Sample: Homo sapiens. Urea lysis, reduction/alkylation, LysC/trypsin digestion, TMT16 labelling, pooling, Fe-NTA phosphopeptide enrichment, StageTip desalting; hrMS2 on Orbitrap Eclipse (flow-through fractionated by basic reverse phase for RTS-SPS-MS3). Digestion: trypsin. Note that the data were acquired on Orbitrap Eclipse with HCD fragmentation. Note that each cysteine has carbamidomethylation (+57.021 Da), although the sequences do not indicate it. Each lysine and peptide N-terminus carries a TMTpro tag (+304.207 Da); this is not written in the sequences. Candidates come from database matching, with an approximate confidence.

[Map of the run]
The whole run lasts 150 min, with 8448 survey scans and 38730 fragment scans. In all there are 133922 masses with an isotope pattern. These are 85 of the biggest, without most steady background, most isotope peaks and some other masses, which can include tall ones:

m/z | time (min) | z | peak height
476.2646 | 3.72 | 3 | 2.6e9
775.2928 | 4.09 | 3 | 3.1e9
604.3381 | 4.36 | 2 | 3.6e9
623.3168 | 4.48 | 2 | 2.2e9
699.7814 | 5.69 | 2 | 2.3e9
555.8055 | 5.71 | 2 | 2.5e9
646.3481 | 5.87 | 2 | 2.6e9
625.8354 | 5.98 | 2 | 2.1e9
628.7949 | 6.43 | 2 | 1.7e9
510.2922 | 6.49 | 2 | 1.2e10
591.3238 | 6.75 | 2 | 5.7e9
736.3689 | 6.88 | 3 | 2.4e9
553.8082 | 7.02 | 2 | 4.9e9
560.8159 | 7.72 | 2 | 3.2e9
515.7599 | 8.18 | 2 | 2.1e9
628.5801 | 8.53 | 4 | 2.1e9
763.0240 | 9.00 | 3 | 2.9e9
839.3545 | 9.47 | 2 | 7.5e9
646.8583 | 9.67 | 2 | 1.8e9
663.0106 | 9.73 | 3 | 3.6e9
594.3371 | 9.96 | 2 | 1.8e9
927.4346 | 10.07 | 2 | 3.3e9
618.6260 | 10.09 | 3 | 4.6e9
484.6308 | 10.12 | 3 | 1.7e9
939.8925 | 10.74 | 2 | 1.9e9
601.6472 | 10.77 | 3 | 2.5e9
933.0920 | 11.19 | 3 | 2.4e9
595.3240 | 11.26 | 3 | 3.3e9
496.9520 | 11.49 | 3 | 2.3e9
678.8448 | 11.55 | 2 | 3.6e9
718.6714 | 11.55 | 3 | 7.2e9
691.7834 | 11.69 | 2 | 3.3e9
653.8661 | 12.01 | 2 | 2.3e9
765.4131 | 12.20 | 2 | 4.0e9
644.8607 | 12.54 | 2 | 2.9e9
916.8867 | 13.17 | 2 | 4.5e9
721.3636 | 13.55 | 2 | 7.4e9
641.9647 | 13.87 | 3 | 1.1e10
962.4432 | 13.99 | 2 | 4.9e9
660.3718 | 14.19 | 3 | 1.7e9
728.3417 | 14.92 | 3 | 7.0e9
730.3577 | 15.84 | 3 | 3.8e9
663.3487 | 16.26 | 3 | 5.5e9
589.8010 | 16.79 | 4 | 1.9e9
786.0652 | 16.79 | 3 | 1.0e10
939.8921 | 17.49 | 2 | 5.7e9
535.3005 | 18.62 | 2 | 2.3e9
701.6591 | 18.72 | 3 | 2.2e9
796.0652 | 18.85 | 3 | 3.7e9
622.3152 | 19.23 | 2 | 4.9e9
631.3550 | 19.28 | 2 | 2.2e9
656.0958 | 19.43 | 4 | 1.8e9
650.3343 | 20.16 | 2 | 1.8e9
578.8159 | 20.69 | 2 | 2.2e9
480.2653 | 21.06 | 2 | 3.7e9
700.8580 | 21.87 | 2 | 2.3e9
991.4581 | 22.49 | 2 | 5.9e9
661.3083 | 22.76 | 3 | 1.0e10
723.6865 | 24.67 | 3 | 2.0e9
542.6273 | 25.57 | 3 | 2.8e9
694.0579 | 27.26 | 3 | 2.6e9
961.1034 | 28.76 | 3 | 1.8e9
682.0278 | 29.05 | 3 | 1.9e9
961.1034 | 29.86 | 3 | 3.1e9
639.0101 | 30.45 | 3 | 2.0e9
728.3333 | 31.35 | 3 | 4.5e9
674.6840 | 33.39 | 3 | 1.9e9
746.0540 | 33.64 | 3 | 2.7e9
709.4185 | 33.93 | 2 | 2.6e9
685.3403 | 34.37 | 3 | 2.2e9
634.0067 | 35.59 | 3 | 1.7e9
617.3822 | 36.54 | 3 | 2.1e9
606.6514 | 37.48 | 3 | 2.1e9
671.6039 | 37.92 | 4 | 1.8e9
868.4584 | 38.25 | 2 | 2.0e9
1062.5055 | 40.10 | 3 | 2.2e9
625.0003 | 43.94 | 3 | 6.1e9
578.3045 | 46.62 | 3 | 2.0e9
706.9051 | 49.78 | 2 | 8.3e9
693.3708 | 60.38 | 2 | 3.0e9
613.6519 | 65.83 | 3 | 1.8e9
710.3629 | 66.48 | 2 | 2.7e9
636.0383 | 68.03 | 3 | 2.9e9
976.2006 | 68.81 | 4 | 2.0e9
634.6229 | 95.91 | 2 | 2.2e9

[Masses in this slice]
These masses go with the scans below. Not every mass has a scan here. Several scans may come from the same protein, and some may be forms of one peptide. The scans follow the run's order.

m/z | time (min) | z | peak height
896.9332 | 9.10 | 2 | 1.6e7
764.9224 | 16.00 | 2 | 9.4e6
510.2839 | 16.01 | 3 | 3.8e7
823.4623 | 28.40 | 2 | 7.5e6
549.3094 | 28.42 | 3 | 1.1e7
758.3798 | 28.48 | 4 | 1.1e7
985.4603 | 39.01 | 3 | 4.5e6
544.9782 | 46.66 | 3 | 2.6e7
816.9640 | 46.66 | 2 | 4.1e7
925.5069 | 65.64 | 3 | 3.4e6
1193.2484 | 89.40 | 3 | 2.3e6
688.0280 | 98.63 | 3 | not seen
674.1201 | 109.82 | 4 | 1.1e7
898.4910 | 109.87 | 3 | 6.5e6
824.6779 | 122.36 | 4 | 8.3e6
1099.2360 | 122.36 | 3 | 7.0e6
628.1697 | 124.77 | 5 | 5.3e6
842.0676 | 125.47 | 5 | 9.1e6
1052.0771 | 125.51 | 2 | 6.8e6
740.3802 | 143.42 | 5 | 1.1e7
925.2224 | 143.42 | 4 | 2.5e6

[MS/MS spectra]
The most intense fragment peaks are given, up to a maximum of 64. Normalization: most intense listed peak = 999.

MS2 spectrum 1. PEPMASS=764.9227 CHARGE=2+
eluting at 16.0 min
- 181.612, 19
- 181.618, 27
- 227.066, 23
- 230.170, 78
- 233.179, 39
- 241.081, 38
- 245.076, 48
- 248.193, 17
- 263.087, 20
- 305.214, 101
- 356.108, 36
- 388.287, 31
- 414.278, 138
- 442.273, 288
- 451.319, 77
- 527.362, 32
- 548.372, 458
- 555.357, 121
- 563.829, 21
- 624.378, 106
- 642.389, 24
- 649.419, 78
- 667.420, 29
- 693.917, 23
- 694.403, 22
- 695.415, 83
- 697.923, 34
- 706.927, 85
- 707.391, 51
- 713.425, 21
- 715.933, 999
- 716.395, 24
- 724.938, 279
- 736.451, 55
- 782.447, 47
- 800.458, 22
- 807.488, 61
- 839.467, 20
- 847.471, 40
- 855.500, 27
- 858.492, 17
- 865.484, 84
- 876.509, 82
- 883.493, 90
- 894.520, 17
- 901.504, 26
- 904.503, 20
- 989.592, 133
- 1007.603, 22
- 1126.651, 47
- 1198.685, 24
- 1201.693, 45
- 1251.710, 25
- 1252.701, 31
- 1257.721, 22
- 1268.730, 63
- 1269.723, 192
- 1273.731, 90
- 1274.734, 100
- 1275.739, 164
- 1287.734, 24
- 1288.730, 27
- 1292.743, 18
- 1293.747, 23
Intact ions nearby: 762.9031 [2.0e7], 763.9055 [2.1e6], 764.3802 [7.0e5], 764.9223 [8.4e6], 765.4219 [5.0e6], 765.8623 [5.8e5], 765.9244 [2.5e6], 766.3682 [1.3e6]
Assignments: 305.214: cleaved tag, 414.278: a1, 442.273: b1, 451.319: y1, 527.362: a2, 548.372: y2, 555.357: b2, 624.378: b3-H3PO4, 649.419: y3, 695.415: b4-H3PO4, 715.933: p-H3PO4^2+, 736.451: y4, 782.447: b5-H3PO4, 807.488: y5, 876.509: y6-H3PO4, 883.493: b6-H3PO4, 989.592: y7-H3PO4
Best candidate: HLS(ph)ASTPK, probability 85%; HLSAS(ph)TPK, probability 10%

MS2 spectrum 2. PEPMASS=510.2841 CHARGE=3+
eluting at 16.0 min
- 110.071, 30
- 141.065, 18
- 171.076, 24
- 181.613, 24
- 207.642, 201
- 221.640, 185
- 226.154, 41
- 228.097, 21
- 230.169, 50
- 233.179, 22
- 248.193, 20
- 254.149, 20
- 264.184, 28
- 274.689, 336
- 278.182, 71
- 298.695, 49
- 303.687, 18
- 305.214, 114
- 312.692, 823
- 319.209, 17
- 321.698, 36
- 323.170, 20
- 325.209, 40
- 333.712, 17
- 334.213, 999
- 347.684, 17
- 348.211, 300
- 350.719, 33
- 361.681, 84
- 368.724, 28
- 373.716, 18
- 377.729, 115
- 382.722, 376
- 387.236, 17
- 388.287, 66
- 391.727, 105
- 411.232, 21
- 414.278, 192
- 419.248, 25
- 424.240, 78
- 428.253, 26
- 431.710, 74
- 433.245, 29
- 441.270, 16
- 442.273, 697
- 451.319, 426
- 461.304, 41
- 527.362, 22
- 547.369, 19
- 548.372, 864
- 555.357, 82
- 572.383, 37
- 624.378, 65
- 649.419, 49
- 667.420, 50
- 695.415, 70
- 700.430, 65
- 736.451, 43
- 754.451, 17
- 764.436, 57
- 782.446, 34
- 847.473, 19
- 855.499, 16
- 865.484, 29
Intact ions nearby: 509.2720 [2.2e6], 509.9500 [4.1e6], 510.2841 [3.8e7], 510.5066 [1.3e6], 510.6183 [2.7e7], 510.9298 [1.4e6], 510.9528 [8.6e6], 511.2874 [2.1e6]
The same neutral mass as scan 1, at another charge and at about the same time. Recurring here: that scan's b1, b2, y1, y2, y3 and y4.
Assignments: 110.071: imm(H), 221.640: b1^2+, 274.689: y2^2+, 278.182: b2^2+, 305.214: cleaved tag, 312.692: b3-H3PO4^2+, 348.211: b4-H3PO4^2+, 361.681: b3^2+, 391.727: b5-H3PO4^2+, 414.278: a1, 431.710: b5-H2O^2+, 442.273: b1, 451.319: y1, 527.362: a2, 548.372: y2, 555.357: b2, 624.378: b3-H3PO4, 649.419: y3, 695.415: b4-H3PO4, 736.451: y4, 782.446: b5-H3PO4
Best candidate: HLS(ph)ASTPK, probability 99%

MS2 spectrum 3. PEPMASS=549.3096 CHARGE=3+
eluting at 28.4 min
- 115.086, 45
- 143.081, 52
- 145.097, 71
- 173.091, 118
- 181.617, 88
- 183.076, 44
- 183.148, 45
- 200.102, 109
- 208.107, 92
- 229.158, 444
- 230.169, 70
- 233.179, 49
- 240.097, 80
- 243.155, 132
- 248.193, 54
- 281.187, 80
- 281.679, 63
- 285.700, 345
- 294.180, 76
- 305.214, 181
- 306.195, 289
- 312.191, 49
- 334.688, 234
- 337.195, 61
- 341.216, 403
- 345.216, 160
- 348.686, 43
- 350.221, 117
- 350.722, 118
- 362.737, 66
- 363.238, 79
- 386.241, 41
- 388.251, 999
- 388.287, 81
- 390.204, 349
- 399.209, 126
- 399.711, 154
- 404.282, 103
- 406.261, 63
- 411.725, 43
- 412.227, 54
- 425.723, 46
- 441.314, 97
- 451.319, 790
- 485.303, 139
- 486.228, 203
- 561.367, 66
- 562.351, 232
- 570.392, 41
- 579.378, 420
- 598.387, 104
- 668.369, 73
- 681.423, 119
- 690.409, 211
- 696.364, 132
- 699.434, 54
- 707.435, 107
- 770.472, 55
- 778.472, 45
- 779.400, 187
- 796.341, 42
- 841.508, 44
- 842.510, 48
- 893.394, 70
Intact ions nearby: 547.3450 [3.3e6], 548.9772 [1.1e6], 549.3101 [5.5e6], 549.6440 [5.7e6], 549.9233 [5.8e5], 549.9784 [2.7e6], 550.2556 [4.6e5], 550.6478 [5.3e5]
Assignments: 281.679: y2-NH3^2+, 294.180: internal PLT-H2O, 305.214: cleaved tag, 312.191: internal PLT, 451.319: y1, 485.303: b2-H3PO4, 486.228: b1, 561.367: y2-H2O, 562.351: y2-NH3, 579.378: y2, 598.387: b3-H3PO4, 668.369: a3, 690.409: y3-NH3, 696.364: b3, 699.434: b4-H3PO4, 707.435: y3, 770.472: b5-H3PO4, 778.472: y4, 779.400: b4-H2O, 841.508: b6-H3PO4
Best candidate: T(ph)PLTAAQQK, probability 99%

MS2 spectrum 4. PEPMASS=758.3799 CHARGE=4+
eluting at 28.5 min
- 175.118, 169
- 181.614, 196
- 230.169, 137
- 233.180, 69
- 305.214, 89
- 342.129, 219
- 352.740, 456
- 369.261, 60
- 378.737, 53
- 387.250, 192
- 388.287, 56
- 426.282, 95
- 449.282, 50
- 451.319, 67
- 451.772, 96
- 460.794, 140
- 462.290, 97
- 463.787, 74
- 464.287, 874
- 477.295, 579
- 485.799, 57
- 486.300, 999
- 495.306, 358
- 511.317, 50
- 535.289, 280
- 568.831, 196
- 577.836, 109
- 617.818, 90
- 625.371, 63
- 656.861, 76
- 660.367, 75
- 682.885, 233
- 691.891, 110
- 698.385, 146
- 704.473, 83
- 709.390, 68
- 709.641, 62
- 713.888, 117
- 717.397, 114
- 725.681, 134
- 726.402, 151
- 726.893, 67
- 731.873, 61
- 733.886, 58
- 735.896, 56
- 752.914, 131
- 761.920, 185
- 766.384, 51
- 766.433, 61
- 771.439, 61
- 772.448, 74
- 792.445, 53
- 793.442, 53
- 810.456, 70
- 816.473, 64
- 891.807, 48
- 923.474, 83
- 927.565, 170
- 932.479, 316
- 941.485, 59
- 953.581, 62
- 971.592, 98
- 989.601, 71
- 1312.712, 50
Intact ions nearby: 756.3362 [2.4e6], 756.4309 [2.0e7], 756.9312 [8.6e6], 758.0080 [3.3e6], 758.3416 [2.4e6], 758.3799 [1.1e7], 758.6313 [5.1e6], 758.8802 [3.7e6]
Assignments: 175.118: y1, 305.214: cleaved tag, 342.129: internal PED, 352.740: y3^2+, 369.261: b1^2+, 387.250: y4-H3PO4^2+, 426.282: b2^2+, 460.794: b3-H3PO4^2+, 486.300: y6-H3PO4^2+, 511.317: b4-H3PO4^2+, 535.289: y6^2+, 568.831: b5-H3PO4^2+, 617.818: b5^2+, 625.371: b6-H3PO4^2+, 656.861: y9-H3PO4^2+, 682.885: b7-H3PO4^2+, 704.473: y3, 726.402: b8-H3PO4^2+, 731.873: b7^2+, 733.886: p-H3PO4^4+, 735.896: y11-H3PO4^2+, 761.920: b9-H3PO4^2+, 766.384: b8-H2O^2+, 932.479: b12-H3PO4^2+, 971.592: y6-H3PO4, 1312.712: y9-H3PO4
Best candidate: KNS(ph)TDLDSAPEDPTS(ph)PKR, probability 90%; KNST(ph)DLDSAPEDPTS(ph)PKR, probability 5%

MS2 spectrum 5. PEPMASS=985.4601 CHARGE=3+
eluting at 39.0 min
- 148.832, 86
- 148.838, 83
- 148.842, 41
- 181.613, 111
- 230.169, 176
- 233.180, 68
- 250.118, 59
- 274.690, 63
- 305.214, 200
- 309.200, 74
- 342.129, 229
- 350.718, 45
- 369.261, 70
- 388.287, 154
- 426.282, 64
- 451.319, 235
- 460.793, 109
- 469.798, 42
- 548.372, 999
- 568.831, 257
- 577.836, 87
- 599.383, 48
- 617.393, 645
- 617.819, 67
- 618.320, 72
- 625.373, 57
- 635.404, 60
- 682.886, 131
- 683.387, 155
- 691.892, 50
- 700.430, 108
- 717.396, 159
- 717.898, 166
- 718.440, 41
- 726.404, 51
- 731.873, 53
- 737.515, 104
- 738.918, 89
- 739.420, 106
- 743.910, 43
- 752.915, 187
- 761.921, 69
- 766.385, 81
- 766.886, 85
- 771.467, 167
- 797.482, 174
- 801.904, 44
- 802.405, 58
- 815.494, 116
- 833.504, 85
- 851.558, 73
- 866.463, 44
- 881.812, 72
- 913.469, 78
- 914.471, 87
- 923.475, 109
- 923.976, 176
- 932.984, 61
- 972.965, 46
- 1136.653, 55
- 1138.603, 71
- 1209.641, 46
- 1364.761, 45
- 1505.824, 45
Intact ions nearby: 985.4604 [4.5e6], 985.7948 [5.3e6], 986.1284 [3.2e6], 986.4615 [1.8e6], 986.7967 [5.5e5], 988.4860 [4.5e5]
Relative to scan 4, the neutral mass is about 76.13 Da lighter. Recurring here: that scan's b1^2+, b2^2+, b5^2+ and b7^2+.
Assignments: 274.690: y2^2+, 305.214: cleaved tag, 309.200: y3-H3PO4^2+, 342.129: internal PED, 369.261: b1^2+, 426.282: b2^2+, 451.319: y1, 460.793: b3-H3PO4^2+, 548.372: y2, 568.831: b5-H3PO4^2+, 617.393: y3-H3PO4, 617.819: b5^2+, 618.320: b5^2+ iso1, 625.373: b6-H3PO4^2+, 682.886: b7-H3PO4^2+, 683.387: b7-H3PO4^2+ iso1, 718.440: y4-H3PO4, 731.873: b7^2+, 737.515: b1, 766.385: b8-H3PO4^2+, 766.886: b8-H3PO4^2+ iso1, 801.904: b9-H3PO4^2+, 802.405: b9-H3PO4^2+ iso1, 815.494: y5-H3PO4, 851.558: b2, 913.469: y5, 914.471: y5 iso1, 1136.653: b5-H3PO4, 1364.761: b7-H3PO4
Best candidate: KNS(ph)TDLDS(ph)APEDPTS(ph)PK, probability 65%; KNST(ph)DLDS(ph)APEDPTS(ph)PK, probability 25%; KNS(ph)TDLDS(ph)APEDPT(ph)SPK, probability 5%

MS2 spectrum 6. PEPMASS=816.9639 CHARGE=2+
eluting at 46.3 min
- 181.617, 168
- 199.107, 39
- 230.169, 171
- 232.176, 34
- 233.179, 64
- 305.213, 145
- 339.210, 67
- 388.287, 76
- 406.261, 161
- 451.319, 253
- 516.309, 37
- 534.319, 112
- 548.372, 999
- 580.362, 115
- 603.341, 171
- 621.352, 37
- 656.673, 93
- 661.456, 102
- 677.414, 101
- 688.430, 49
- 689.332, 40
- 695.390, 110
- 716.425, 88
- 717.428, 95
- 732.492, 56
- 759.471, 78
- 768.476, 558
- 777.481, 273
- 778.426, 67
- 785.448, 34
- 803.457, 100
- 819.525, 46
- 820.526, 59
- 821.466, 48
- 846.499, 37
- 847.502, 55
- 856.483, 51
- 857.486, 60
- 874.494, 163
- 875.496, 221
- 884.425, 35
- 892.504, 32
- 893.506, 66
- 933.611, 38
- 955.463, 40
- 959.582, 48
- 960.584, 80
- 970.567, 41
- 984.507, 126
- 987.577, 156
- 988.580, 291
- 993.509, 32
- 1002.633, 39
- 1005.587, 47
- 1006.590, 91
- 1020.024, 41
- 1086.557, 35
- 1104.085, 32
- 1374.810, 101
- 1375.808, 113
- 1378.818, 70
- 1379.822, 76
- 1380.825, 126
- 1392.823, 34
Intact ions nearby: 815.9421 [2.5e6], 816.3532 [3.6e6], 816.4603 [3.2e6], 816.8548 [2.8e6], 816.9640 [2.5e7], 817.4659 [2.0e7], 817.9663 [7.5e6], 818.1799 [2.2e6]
Assignments: 305.213: cleaved tag, 406.261: b1, 451.319: y1, 516.309: b2-H2O, 534.319: b2, 548.372: y2, 603.341: b3-H3PO4, 661.456: y3, 716.425: b4-H3PO4, 732.492: y4, 803.457: b5-H3PO4, 819.525: y5, 874.494: b6-H3PO4, 987.577: b7-H3PO4
Best candidate: TQS(ph)LSALPK, probability 90%; TQSLS(ph)ALPK, probability 5%

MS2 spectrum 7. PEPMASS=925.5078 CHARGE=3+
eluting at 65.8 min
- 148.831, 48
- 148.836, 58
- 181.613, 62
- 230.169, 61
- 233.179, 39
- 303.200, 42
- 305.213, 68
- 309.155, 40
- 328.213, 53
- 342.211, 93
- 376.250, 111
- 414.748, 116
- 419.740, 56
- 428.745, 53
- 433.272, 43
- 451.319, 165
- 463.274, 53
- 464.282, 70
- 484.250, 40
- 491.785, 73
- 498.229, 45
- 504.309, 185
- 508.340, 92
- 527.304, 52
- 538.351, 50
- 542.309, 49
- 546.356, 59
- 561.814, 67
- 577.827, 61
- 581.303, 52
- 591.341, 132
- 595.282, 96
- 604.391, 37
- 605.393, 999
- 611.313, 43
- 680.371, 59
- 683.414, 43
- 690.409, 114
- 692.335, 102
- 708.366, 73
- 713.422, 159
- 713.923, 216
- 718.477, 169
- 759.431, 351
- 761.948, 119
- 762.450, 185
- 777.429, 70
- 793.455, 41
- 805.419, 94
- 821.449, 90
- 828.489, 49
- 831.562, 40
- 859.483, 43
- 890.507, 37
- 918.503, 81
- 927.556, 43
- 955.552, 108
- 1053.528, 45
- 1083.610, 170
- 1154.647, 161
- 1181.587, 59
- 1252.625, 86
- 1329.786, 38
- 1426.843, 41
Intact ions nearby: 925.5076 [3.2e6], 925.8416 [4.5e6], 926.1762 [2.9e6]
Assignments: 303.200: y3^2+, 305.213: cleaved tag, 309.155: internal PPGG, 376.250: b1, 451.319: y1, 498.229: internal PGGSAQ, 504.309: b2, 508.340: y2, 591.341: b3, 605.393: y3, 690.409: b4, 713.422: y12^2+, 713.923: y12^2+ iso1, 718.477: y4, 759.431: b5-H3PO4, 761.948: y13^2+, 762.450: y13^2+ iso1, 831.562: y5, 955.552: b7-H3PO4, 1053.528: b7, 1083.610: b8-H3PO4, 1154.647: b9-H3PO4, 1181.587: b8, 1252.625: b9
Best candidate: AQSVS(ph)PVQAPPPGGSAQLLPGK, probability 99%

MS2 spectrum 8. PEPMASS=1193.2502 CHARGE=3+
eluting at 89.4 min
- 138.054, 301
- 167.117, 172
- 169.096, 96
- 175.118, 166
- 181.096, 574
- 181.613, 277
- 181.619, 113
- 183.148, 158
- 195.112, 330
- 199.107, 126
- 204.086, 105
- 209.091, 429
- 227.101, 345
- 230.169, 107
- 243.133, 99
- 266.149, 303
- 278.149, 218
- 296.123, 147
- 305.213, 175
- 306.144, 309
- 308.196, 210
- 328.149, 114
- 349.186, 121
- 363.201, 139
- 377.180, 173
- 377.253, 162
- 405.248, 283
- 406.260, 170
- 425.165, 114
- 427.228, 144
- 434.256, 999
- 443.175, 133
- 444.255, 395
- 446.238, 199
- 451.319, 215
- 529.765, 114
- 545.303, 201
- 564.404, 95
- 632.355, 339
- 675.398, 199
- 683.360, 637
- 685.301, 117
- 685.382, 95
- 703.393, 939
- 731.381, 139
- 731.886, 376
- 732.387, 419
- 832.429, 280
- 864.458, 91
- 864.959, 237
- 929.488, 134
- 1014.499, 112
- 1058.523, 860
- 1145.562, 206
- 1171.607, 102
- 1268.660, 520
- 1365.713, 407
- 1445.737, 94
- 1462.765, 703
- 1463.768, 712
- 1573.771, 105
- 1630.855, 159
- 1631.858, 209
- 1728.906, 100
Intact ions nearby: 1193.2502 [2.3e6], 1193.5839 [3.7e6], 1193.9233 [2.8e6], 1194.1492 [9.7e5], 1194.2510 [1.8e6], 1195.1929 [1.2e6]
Assignments: 167.117: internal PP-CO, 169.096: internal AP, 175.118: y1, 181.096: internal PT-H2O, 195.112: internal PP, 199.107: internal PT, 209.091: internal PE-H2O, 227.101: internal PE, 243.133: internal EL, 266.149: internal PPA, 305.213: cleaved tag, 308.196: internal PPL, 328.149: internal PET, 363.201: internal PPAP, 405.248: internal PPPL, 406.260: a1, 427.228: y4-NH3, 434.256: b1, 443.175: internal PESE, 444.255: y4, 529.765: y9^2+, 545.303: y5, 632.355: b3, 675.398: a4, 683.360: y12^2+, 685.301: internal PESELE, 685.382: b4-H2O, 703.393: b4, 731.381: y6, 731.886: y13^2+, 732.387: y13^2+ iso1, 832.429: y7, 864.458: y16^2+, 929.488: b6, 1058.523: y9, 1145.562: b8, 1171.607: y10, 1268.660: y11, 1365.713: y12, 1445.737: y13-NH3, 1462.765: y13, 1463.768: y13 iso1, 1630.855: y15, 1631.858: y15 iso1
Best candidate: EPTAPESELEGQPT(ph)PPAPPPLPETWTPTAR, probability 65%; EPTAPES(ph)ELEGQPTPPAPPPLPETWTPTAR, probability 30%

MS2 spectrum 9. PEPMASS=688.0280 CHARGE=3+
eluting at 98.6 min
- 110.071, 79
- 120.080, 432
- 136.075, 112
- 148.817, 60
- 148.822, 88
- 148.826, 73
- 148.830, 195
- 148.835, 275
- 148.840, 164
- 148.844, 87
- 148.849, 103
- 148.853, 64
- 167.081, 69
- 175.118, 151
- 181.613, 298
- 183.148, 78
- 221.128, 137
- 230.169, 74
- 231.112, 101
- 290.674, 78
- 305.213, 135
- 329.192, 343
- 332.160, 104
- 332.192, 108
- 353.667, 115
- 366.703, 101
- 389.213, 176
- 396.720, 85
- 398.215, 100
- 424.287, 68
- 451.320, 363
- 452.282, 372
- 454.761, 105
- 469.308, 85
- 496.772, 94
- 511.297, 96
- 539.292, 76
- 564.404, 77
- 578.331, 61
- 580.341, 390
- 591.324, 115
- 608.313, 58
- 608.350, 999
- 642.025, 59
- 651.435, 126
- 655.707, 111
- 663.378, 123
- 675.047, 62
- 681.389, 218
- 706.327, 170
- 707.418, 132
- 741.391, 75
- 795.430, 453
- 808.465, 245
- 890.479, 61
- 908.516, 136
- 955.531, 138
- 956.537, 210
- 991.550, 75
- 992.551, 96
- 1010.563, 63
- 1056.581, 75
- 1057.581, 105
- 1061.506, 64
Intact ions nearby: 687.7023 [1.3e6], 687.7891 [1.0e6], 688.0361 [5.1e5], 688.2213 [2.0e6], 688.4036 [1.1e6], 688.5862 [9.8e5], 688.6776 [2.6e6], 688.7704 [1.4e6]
Assignments: 120.080: imm(F), 175.118: y1, 305.213: cleaved tag, 329.192: y3, 353.667: y6^2+, 398.215: y4-H3PO4, 424.287: a1, 452.282: b1, 511.297: y5-H3PO4, 580.341: b2, 608.350: y6-H3PO4, 663.378: b3-H2O, 681.389: b3, 706.327: y6, 707.418: y7-H3PO4, 795.430: b4, 808.465: y8-H3PO4, 908.516: b5, 955.531: y9-H3PO4, 991.550: b6-H2O, 1056.581: y10-H3PO4
Best candidate: FQTNLTFTVPIS(ph)PGR, probability 99%

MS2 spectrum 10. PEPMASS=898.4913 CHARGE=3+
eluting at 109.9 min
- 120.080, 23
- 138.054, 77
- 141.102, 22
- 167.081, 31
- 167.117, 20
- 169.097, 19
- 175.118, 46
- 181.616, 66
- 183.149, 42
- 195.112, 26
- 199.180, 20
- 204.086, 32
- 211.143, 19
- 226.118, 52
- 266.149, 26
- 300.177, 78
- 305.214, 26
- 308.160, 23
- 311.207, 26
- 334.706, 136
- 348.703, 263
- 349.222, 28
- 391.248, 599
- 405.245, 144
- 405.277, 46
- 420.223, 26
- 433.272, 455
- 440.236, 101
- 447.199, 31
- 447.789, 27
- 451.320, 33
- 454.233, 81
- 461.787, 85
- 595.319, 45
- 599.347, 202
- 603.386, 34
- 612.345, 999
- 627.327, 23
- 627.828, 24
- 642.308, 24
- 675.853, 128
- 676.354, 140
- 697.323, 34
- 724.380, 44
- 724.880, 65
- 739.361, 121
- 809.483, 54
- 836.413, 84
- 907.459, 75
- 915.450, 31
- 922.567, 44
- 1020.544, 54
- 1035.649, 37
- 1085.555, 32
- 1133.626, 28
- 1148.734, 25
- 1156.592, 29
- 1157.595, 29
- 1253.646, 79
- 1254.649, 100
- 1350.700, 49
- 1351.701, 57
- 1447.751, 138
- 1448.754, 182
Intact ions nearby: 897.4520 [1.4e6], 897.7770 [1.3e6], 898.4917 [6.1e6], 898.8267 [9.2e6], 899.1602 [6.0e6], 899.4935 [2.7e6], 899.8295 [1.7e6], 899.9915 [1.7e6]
Assignments: 141.102: internal PA-CO, 167.117: internal PP-CO, 169.097: internal PA, 175.118: y1, 183.149: internal PL-CO, 195.112: internal PP, 211.143: internal PL, 226.118: internal PAG, 266.149: internal PPA, 305.214: cleaved tag, 405.277: a1, 420.223: internal PPPAG, 433.272: b1, 595.319: y6-NH3, 599.347: b3-H3PO4, 612.345: y6, 627.327: y13^2+, 627.828: y13^2+ iso1, 675.853: y14^2+, 676.354: y14^2+ iso1, 697.323: b3, 724.380: y15^2+, 724.880: y15^2+ iso1, 809.483: b5-H3PO4, 907.459: b5, 915.450: y9, 922.567: b6-H3PO4, 1020.544: b6, 1035.649: b7-H3PO4, 1085.555: y11, 1133.626: b7, 1148.734: b8-H3PO4, 1156.592: y12, 1157.595: y12 iso1, 1253.646: y13, 1254.649: y13 iso1, 1350.700: y14, 1351.701: y14 iso1, 1447.751: y15, 1448.754: y15 iso1
Best candidate: QPS(ph)PLLLLPPPAGLTSDPGPSVR, probability 99%

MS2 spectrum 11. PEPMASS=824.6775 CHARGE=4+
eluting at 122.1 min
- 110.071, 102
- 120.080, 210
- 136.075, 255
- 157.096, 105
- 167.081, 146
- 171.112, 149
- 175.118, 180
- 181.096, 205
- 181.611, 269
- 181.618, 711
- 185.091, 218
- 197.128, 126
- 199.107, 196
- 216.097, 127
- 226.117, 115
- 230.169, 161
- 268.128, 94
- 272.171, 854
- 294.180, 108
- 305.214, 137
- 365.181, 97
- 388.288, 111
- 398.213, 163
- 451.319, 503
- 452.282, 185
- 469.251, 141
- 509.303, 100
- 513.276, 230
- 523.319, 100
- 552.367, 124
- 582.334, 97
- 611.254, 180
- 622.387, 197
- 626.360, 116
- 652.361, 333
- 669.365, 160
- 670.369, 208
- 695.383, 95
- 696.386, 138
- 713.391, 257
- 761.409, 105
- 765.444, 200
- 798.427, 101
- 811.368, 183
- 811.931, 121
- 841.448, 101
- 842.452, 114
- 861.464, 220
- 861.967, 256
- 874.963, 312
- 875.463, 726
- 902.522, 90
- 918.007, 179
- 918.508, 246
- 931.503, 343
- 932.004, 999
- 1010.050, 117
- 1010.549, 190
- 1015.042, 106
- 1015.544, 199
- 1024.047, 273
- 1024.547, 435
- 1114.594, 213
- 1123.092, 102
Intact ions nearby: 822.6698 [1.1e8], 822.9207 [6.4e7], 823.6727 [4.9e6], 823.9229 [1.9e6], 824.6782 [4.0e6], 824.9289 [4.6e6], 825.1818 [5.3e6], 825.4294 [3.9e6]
Assignments: 120.080: imm(F), 175.118: y1, 272.171: y2, 305.214: cleaved tag, 452.282: b1, 513.276: y5-H3PO4, 523.319: b2, 611.254: y5, 626.360: y6-H3PO4, 652.361: b3, 696.386: b9^2+, 713.391: y7-H3PO4, 765.444: b4, 811.368: y7, 841.448: y8-H3PO4, 874.963: b12^2+, 931.503: b13^2+
Best candidate: FAELPEFRPEEVLPSPTLQSLATS(ph)PR, probability 95%

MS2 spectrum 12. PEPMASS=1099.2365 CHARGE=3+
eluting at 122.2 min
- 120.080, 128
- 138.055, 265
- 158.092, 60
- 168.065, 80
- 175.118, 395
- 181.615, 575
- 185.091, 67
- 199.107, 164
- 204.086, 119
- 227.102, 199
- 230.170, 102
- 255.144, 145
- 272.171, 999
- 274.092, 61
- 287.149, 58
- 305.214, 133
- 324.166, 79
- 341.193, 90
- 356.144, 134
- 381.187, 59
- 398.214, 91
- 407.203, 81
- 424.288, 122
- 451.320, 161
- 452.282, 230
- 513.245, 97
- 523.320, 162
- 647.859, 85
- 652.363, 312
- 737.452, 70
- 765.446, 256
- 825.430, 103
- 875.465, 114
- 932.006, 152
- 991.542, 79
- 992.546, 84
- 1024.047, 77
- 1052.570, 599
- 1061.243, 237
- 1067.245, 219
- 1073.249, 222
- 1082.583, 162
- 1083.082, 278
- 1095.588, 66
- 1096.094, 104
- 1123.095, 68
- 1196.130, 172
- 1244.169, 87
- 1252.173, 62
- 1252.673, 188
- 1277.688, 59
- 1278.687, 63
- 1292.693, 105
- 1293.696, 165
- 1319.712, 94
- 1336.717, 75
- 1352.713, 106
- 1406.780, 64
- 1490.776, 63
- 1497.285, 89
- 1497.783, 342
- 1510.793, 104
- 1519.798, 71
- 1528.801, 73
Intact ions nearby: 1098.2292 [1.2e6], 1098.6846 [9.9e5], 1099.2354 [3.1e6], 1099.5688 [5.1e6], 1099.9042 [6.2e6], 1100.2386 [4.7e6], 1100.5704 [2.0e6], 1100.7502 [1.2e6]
Same neutral mass as scan 11, in a different charge state and at about the same time. The peaks in common include that scan's b1, b2, b3, b4, y1 and y2.
Assignments: 120.080: imm(F), 158.092: y1-NH3, 175.118: y1, 255.144: y2-NH3, 272.171: y2, 305.214: cleaved tag, 341.193: y3-H3PO4, 356.144: internal PEE, 424.288: a1, 452.282: b1, 523.320: b2, 647.859: b8^2+, 652.363: b3, 737.452: a4, 765.446: b4, 825.430: b11^2+, 991.542: b6, 992.546: b6 iso1, 1277.688: b8-NH3, 1278.687: b8-NH3 iso1, 1336.717: y13-H3PO4
Best candidate: FAELPEFRPEEVLPSPTLQSLATS(ph)PR, probability 85%; none of these, probability 15%

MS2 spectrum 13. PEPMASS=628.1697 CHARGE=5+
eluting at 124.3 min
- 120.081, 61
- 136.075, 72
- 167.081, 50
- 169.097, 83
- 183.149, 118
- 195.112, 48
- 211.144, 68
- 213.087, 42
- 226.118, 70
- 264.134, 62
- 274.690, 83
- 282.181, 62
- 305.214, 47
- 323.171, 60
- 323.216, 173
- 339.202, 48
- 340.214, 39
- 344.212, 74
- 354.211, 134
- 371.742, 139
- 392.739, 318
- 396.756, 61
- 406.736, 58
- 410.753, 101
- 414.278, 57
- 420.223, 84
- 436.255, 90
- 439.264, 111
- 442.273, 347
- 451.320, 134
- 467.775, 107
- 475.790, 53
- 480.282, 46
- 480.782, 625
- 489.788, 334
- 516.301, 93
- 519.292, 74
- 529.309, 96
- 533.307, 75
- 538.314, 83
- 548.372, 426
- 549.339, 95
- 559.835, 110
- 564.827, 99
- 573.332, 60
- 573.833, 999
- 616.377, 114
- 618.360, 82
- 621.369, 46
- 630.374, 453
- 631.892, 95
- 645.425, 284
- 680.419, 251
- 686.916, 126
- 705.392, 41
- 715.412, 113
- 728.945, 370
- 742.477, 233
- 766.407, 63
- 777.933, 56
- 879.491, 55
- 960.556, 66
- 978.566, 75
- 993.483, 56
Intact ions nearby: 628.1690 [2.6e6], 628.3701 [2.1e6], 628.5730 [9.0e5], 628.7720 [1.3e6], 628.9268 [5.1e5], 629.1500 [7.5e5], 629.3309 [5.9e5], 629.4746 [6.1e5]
Assignments: 169.097: internal PA, 183.149: internal LP-CO, 195.112: internal PP, 211.144: internal LP, 226.118: internal PQ, 274.690: y2^2+, 282.181: internal PAL, 305.214: cleaved tag, 323.171: internal PPQ, 323.216: y3^2+, 339.202: internal PQL, 354.211: b4^2+, 371.742: y4^2+, 410.753: b5^2+, 414.278: a1, 420.223: internal PPPQ, 436.255: internal PPQL, 439.264: b6^2+, 442.273: b1, 451.320: y1, 480.782: b7-H2O^2+, 489.788: b7^2+, 529.309: b8-H2O^2+, 533.307: internal PPPQL, 538.314: b8^2+, 548.372: y2, 549.339: internal PPQLL, 564.827: b9-H2O^2+, 573.833: b9^2+, 621.369: b10-H2O^2+, 630.374: b10^2+, 631.892: y9-H3PO4^2+, 645.425: y3, 680.419: y10-H3PO4^2+, 686.916: b11^2+, 728.945: y11-H3PO4^2+, 742.477: y4, 777.933: y11^2+, 960.556: b7-H2O, 978.566: b7
Best candidate: HPPALGTPALLPLPPPQLLS(ph)PPPK, probability 99%

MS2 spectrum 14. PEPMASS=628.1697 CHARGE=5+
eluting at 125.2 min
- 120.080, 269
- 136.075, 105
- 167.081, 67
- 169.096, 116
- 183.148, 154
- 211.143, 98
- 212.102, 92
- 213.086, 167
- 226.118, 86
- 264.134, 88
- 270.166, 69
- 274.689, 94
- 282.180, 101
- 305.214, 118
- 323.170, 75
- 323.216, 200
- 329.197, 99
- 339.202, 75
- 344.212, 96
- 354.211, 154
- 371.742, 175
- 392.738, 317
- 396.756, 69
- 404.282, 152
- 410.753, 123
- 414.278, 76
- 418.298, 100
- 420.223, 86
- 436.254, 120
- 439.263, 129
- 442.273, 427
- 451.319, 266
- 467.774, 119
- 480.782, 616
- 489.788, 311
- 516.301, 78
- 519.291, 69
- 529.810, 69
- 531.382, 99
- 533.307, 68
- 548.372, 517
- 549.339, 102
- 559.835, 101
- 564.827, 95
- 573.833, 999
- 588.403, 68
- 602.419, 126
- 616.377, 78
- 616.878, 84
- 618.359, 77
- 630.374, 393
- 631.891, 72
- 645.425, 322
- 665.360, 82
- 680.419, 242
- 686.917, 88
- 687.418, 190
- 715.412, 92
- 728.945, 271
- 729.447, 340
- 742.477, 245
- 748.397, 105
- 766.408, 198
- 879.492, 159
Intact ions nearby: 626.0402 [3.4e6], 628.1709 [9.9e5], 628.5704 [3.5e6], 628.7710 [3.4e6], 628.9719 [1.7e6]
Same precursor as scan 13. Recurring here: that scan's b11^2+, y1, y2, y2^2+, y3, y3^2+, y4 and y4^2+.
Assignments: 169.096: internal PA, 183.148: internal LP-CO, 211.143: internal LP, 226.118: internal PQ, 270.166: b2^2+, 274.689: y2^2+, 282.180: internal PAL, 305.214: cleaved tag, 323.170: internal PPQ, 323.216: y3^2+, 339.202: internal PQL, 354.211: b4^2+, 371.742: y4^2+, 410.753: b5^2+, 414.278: a1, 420.223: internal PPPQ, 436.254: internal PPQL, 439.263: b6^2+, 442.273: b1, 451.319: y1, 480.782: b7-H2O^2+, 489.788: b7^2+, 533.307: internal PPPQL, 548.372: y2, 549.339: internal PPQLL, 564.827: b9-H2O^2+, 573.833: b9^2+, 630.374: b10^2+, 631.891: y9-H3PO4^2+, 645.425: y3, 680.419: y10-H3PO4^2+, 686.917: b11^2+, 728.945: y11-H3PO4^2+, 729.447: y11-H3PO4^2+ iso1, 742.477: y4
Best candidate: HPPALGTPALLPLPPPQLLS(ph)PPPK, probability 99%

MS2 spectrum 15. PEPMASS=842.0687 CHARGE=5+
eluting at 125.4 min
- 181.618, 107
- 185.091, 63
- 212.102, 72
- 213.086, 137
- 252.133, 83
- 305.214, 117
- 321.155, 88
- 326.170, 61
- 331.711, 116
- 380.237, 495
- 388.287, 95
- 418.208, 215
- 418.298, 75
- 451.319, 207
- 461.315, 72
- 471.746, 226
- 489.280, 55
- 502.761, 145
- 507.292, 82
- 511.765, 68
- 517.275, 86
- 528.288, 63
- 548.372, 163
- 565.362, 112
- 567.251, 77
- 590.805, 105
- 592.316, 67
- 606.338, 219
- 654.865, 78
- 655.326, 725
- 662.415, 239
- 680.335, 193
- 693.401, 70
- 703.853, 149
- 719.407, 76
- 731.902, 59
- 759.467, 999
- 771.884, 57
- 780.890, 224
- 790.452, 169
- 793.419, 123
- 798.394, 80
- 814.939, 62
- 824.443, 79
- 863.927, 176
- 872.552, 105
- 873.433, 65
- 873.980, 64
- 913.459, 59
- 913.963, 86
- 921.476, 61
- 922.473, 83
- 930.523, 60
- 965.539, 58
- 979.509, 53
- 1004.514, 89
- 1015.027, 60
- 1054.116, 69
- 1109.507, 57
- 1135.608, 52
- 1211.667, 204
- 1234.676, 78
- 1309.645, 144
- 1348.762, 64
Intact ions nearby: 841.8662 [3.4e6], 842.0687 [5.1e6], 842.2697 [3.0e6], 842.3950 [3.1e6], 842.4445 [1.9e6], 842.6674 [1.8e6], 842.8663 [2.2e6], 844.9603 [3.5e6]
Assignments: 185.091: internal PS, 212.102: internal PN, 252.133: internal PPG, 305.214: cleaved tag, 331.711: y3^2+, 380.237: y4^2+, 451.319: y1, 461.315: b1, 565.362: y2, 590.805: b8^2+, 606.338: b9-H3PO4^2+, 654.865: b10-H3PO4^2+, 655.326: b9^2+, 662.415: y3, 703.853: b10^2+, 731.902: b12-H3PO4^2+, 759.467: y4, 771.884: b12-H2O^2+, 780.890: b12^2+, 863.927: b14-H2O^2+, 872.552: y5, 913.459: b15-H2O^2+, 913.963: b15-H2O^2+ iso1, 922.473: b15^2+, 965.539: b17-H3PO4^2+, 1211.667: b9-H3PO4, 1309.645: b9
Best candidate: RPES(ph)VGGLEPPGPSVIAAPPSGGGNILQTLVLPPNK via the M+2 peak, probability 90%

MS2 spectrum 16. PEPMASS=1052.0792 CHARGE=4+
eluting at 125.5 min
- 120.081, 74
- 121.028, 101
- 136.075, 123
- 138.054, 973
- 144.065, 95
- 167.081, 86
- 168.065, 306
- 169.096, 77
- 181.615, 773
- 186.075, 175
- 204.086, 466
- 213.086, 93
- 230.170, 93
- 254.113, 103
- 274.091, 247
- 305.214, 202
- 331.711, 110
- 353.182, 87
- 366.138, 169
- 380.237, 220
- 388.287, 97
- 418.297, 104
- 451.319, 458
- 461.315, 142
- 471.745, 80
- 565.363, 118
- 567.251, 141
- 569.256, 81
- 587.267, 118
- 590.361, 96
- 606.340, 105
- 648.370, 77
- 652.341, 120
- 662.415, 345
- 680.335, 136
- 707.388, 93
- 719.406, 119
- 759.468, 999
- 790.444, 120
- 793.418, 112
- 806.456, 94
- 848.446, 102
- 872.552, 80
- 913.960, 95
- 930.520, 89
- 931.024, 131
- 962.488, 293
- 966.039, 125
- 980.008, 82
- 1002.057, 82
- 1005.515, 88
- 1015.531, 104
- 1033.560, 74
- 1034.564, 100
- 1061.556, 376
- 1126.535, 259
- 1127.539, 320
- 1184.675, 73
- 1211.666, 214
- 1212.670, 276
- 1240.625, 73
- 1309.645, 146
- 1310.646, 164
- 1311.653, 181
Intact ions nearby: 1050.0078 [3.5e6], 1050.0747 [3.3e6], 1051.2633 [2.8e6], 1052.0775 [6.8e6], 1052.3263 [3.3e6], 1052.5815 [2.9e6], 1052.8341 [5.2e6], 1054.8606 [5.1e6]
Assignments: 305.214: cleaved tag, 331.711: y3^2+, 353.182: internal APPS, 380.237: y4^2+, 451.319: y1, 461.315: b1, 565.363: y2, 606.340: b9-H3PO4^2+, 662.415: y3, 759.468: y4, 872.552: y5, 913.960: b15-NH3^2+, 1005.515: b17-H2O^2+, 1211.666: b9-H3PO4, 1212.670: b9-H3PO4 iso1, 1309.645: b9, 1310.646: b9 iso1, 1311.653: b9 iso2
Best candidate: RPES(ph)VGGLEPPGPSVIAAPPSGGGNILQTLVLPPNK via the M+1 peak, probability 35%; RPESVGGLEPPGPSVIAAPPSGGGNILQT(ph)LVLPPNK via the M+1 peak, probability 15%; RPESVGGLEPPGPSVIAAPPS(ph)GGGNILQTLVLPPNK via the M+1 peak, probability 5%; none of these, probability 45%

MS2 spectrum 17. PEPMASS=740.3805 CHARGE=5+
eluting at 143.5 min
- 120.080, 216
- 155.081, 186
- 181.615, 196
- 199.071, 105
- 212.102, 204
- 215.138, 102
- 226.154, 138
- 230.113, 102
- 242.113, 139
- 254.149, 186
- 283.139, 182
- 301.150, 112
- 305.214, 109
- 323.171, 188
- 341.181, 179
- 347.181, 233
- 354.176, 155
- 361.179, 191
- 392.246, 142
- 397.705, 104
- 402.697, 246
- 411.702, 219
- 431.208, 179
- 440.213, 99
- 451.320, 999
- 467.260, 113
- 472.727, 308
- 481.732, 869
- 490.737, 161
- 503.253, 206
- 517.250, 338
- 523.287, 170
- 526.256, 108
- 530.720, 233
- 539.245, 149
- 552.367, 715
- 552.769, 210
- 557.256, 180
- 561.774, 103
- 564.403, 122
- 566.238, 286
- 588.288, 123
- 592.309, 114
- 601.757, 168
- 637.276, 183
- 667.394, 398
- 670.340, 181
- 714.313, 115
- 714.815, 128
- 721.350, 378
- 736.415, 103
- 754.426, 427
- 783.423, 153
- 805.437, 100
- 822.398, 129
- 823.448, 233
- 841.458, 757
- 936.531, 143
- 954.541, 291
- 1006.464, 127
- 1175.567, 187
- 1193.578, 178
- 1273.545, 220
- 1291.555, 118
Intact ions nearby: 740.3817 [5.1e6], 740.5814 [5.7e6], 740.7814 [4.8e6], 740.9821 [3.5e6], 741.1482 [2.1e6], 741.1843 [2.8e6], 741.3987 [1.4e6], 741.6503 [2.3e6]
Assignments: 212.102: internal GTA-H2O, 230.113: internal GTA, 254.149: internal PGV, 283.139: internal AQT-H2O, 301.150: internal AQT, 305.214: cleaved tag, 341.181: internal PGVS, 392.246: b1, 451.320: y1, 523.287: b2, 552.367: y2, 557.256: internal PGVSSE, 592.309: b3-H3PO4, 667.394: y3, 721.350: b4-H3PO4, 736.415: y4-H2O, 754.426: y4, 822.398: b5-H3PO4, 823.448: y5-H2O, 841.458: y5, 936.531: y6-H2O, 954.541: y6, 1193.578: b10-H3PO4, 1273.545: b10-H2O, 1291.555: b10
Best candidate: SMS(ph)ETGTAAAPGVSSELLSVAAQTLLSSDTK, probability 85%; none of these, probability 15%

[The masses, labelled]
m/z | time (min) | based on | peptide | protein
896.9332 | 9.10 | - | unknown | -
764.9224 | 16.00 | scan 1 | HLS(ph)ASTPK (site uncertain) | CIC
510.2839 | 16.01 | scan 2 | HLS(ph)ASTPK | CIC
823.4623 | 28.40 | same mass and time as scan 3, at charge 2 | T(ph)PLTAAQQK | CIC
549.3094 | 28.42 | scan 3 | T(ph)PLTAAQQK | CIC
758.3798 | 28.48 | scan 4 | KNS(ph)TDLDSAPEDPTS(ph)PKR (site uncertain) | CIC
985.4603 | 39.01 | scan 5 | KNS(ph)TDLDS(ph)APEDPTS(ph)PK (site uncertain) | CIC
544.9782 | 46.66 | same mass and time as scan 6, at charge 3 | TQS(ph)LSALPK (site uncertain) | CIC
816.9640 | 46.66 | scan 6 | TQS(ph)LSALPK (site uncertain) | CIC
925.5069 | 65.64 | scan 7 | AQSVS(ph)PVQAPPPGGSAQLLPGK | CIC
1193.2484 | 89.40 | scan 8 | EPTAPESELEGQPT(ph)PPAPPPLPETWTPTAR (site uncertain) | CIC
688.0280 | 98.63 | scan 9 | FQTNLTFTVPIS(ph)PGR | CIC
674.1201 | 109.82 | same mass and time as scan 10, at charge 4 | QPS(ph)PLLLLPPPAGLTSDPGPSVR | CIC
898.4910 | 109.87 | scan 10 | QPS(ph)PLLLLPPPAGLTSDPGPSVR | CIC
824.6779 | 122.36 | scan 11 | FAELPEFRPEEVLPSPTLQSLATS(ph)PR | CIC
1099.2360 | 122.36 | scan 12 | FAELPEFRPEEVLPSPTLQSLATS(ph)PR | CIC
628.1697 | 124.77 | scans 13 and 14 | HPPALGTPALLPLPPPQLLS(ph)PPPK | CIC
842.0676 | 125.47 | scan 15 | RPES(ph)VGGLEPPGPSVIAAPPSGGGNILQTLVLPPNK via the M+2 peak | CIC
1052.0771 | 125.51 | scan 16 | RPES(ph)VGGLEPPGPSVIAAPPSGGGNILQTLVLPPNK via the M+1 peak (only a guess) | CIC, if the peptide is right
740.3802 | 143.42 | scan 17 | SMS(ph)ETGTAAAPGVSSELLSVAAQTLLSSDTK | CIC
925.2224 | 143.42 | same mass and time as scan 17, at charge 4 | SMS(ph)ETGTAAAPGVSSELLSVAAQTLLSSDTK | CIC

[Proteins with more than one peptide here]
- Scans 1, 2, 3, 4, 5, 6, 7, 8, 9, 10, 11, 12, 13, 14, 15 and 17: 13 peptides of Protein capicua homolog (CIC, Q96RK0). These scans cover residues 404-427, 472-480, 662-669, 699-713, 778-800, 1080-1088, 1208-1238, 1511-1546, 1809-1830, 2124-2153, 2268-2293 and 2304-2321 of its 2517 residues. Scan 16 may belong here too.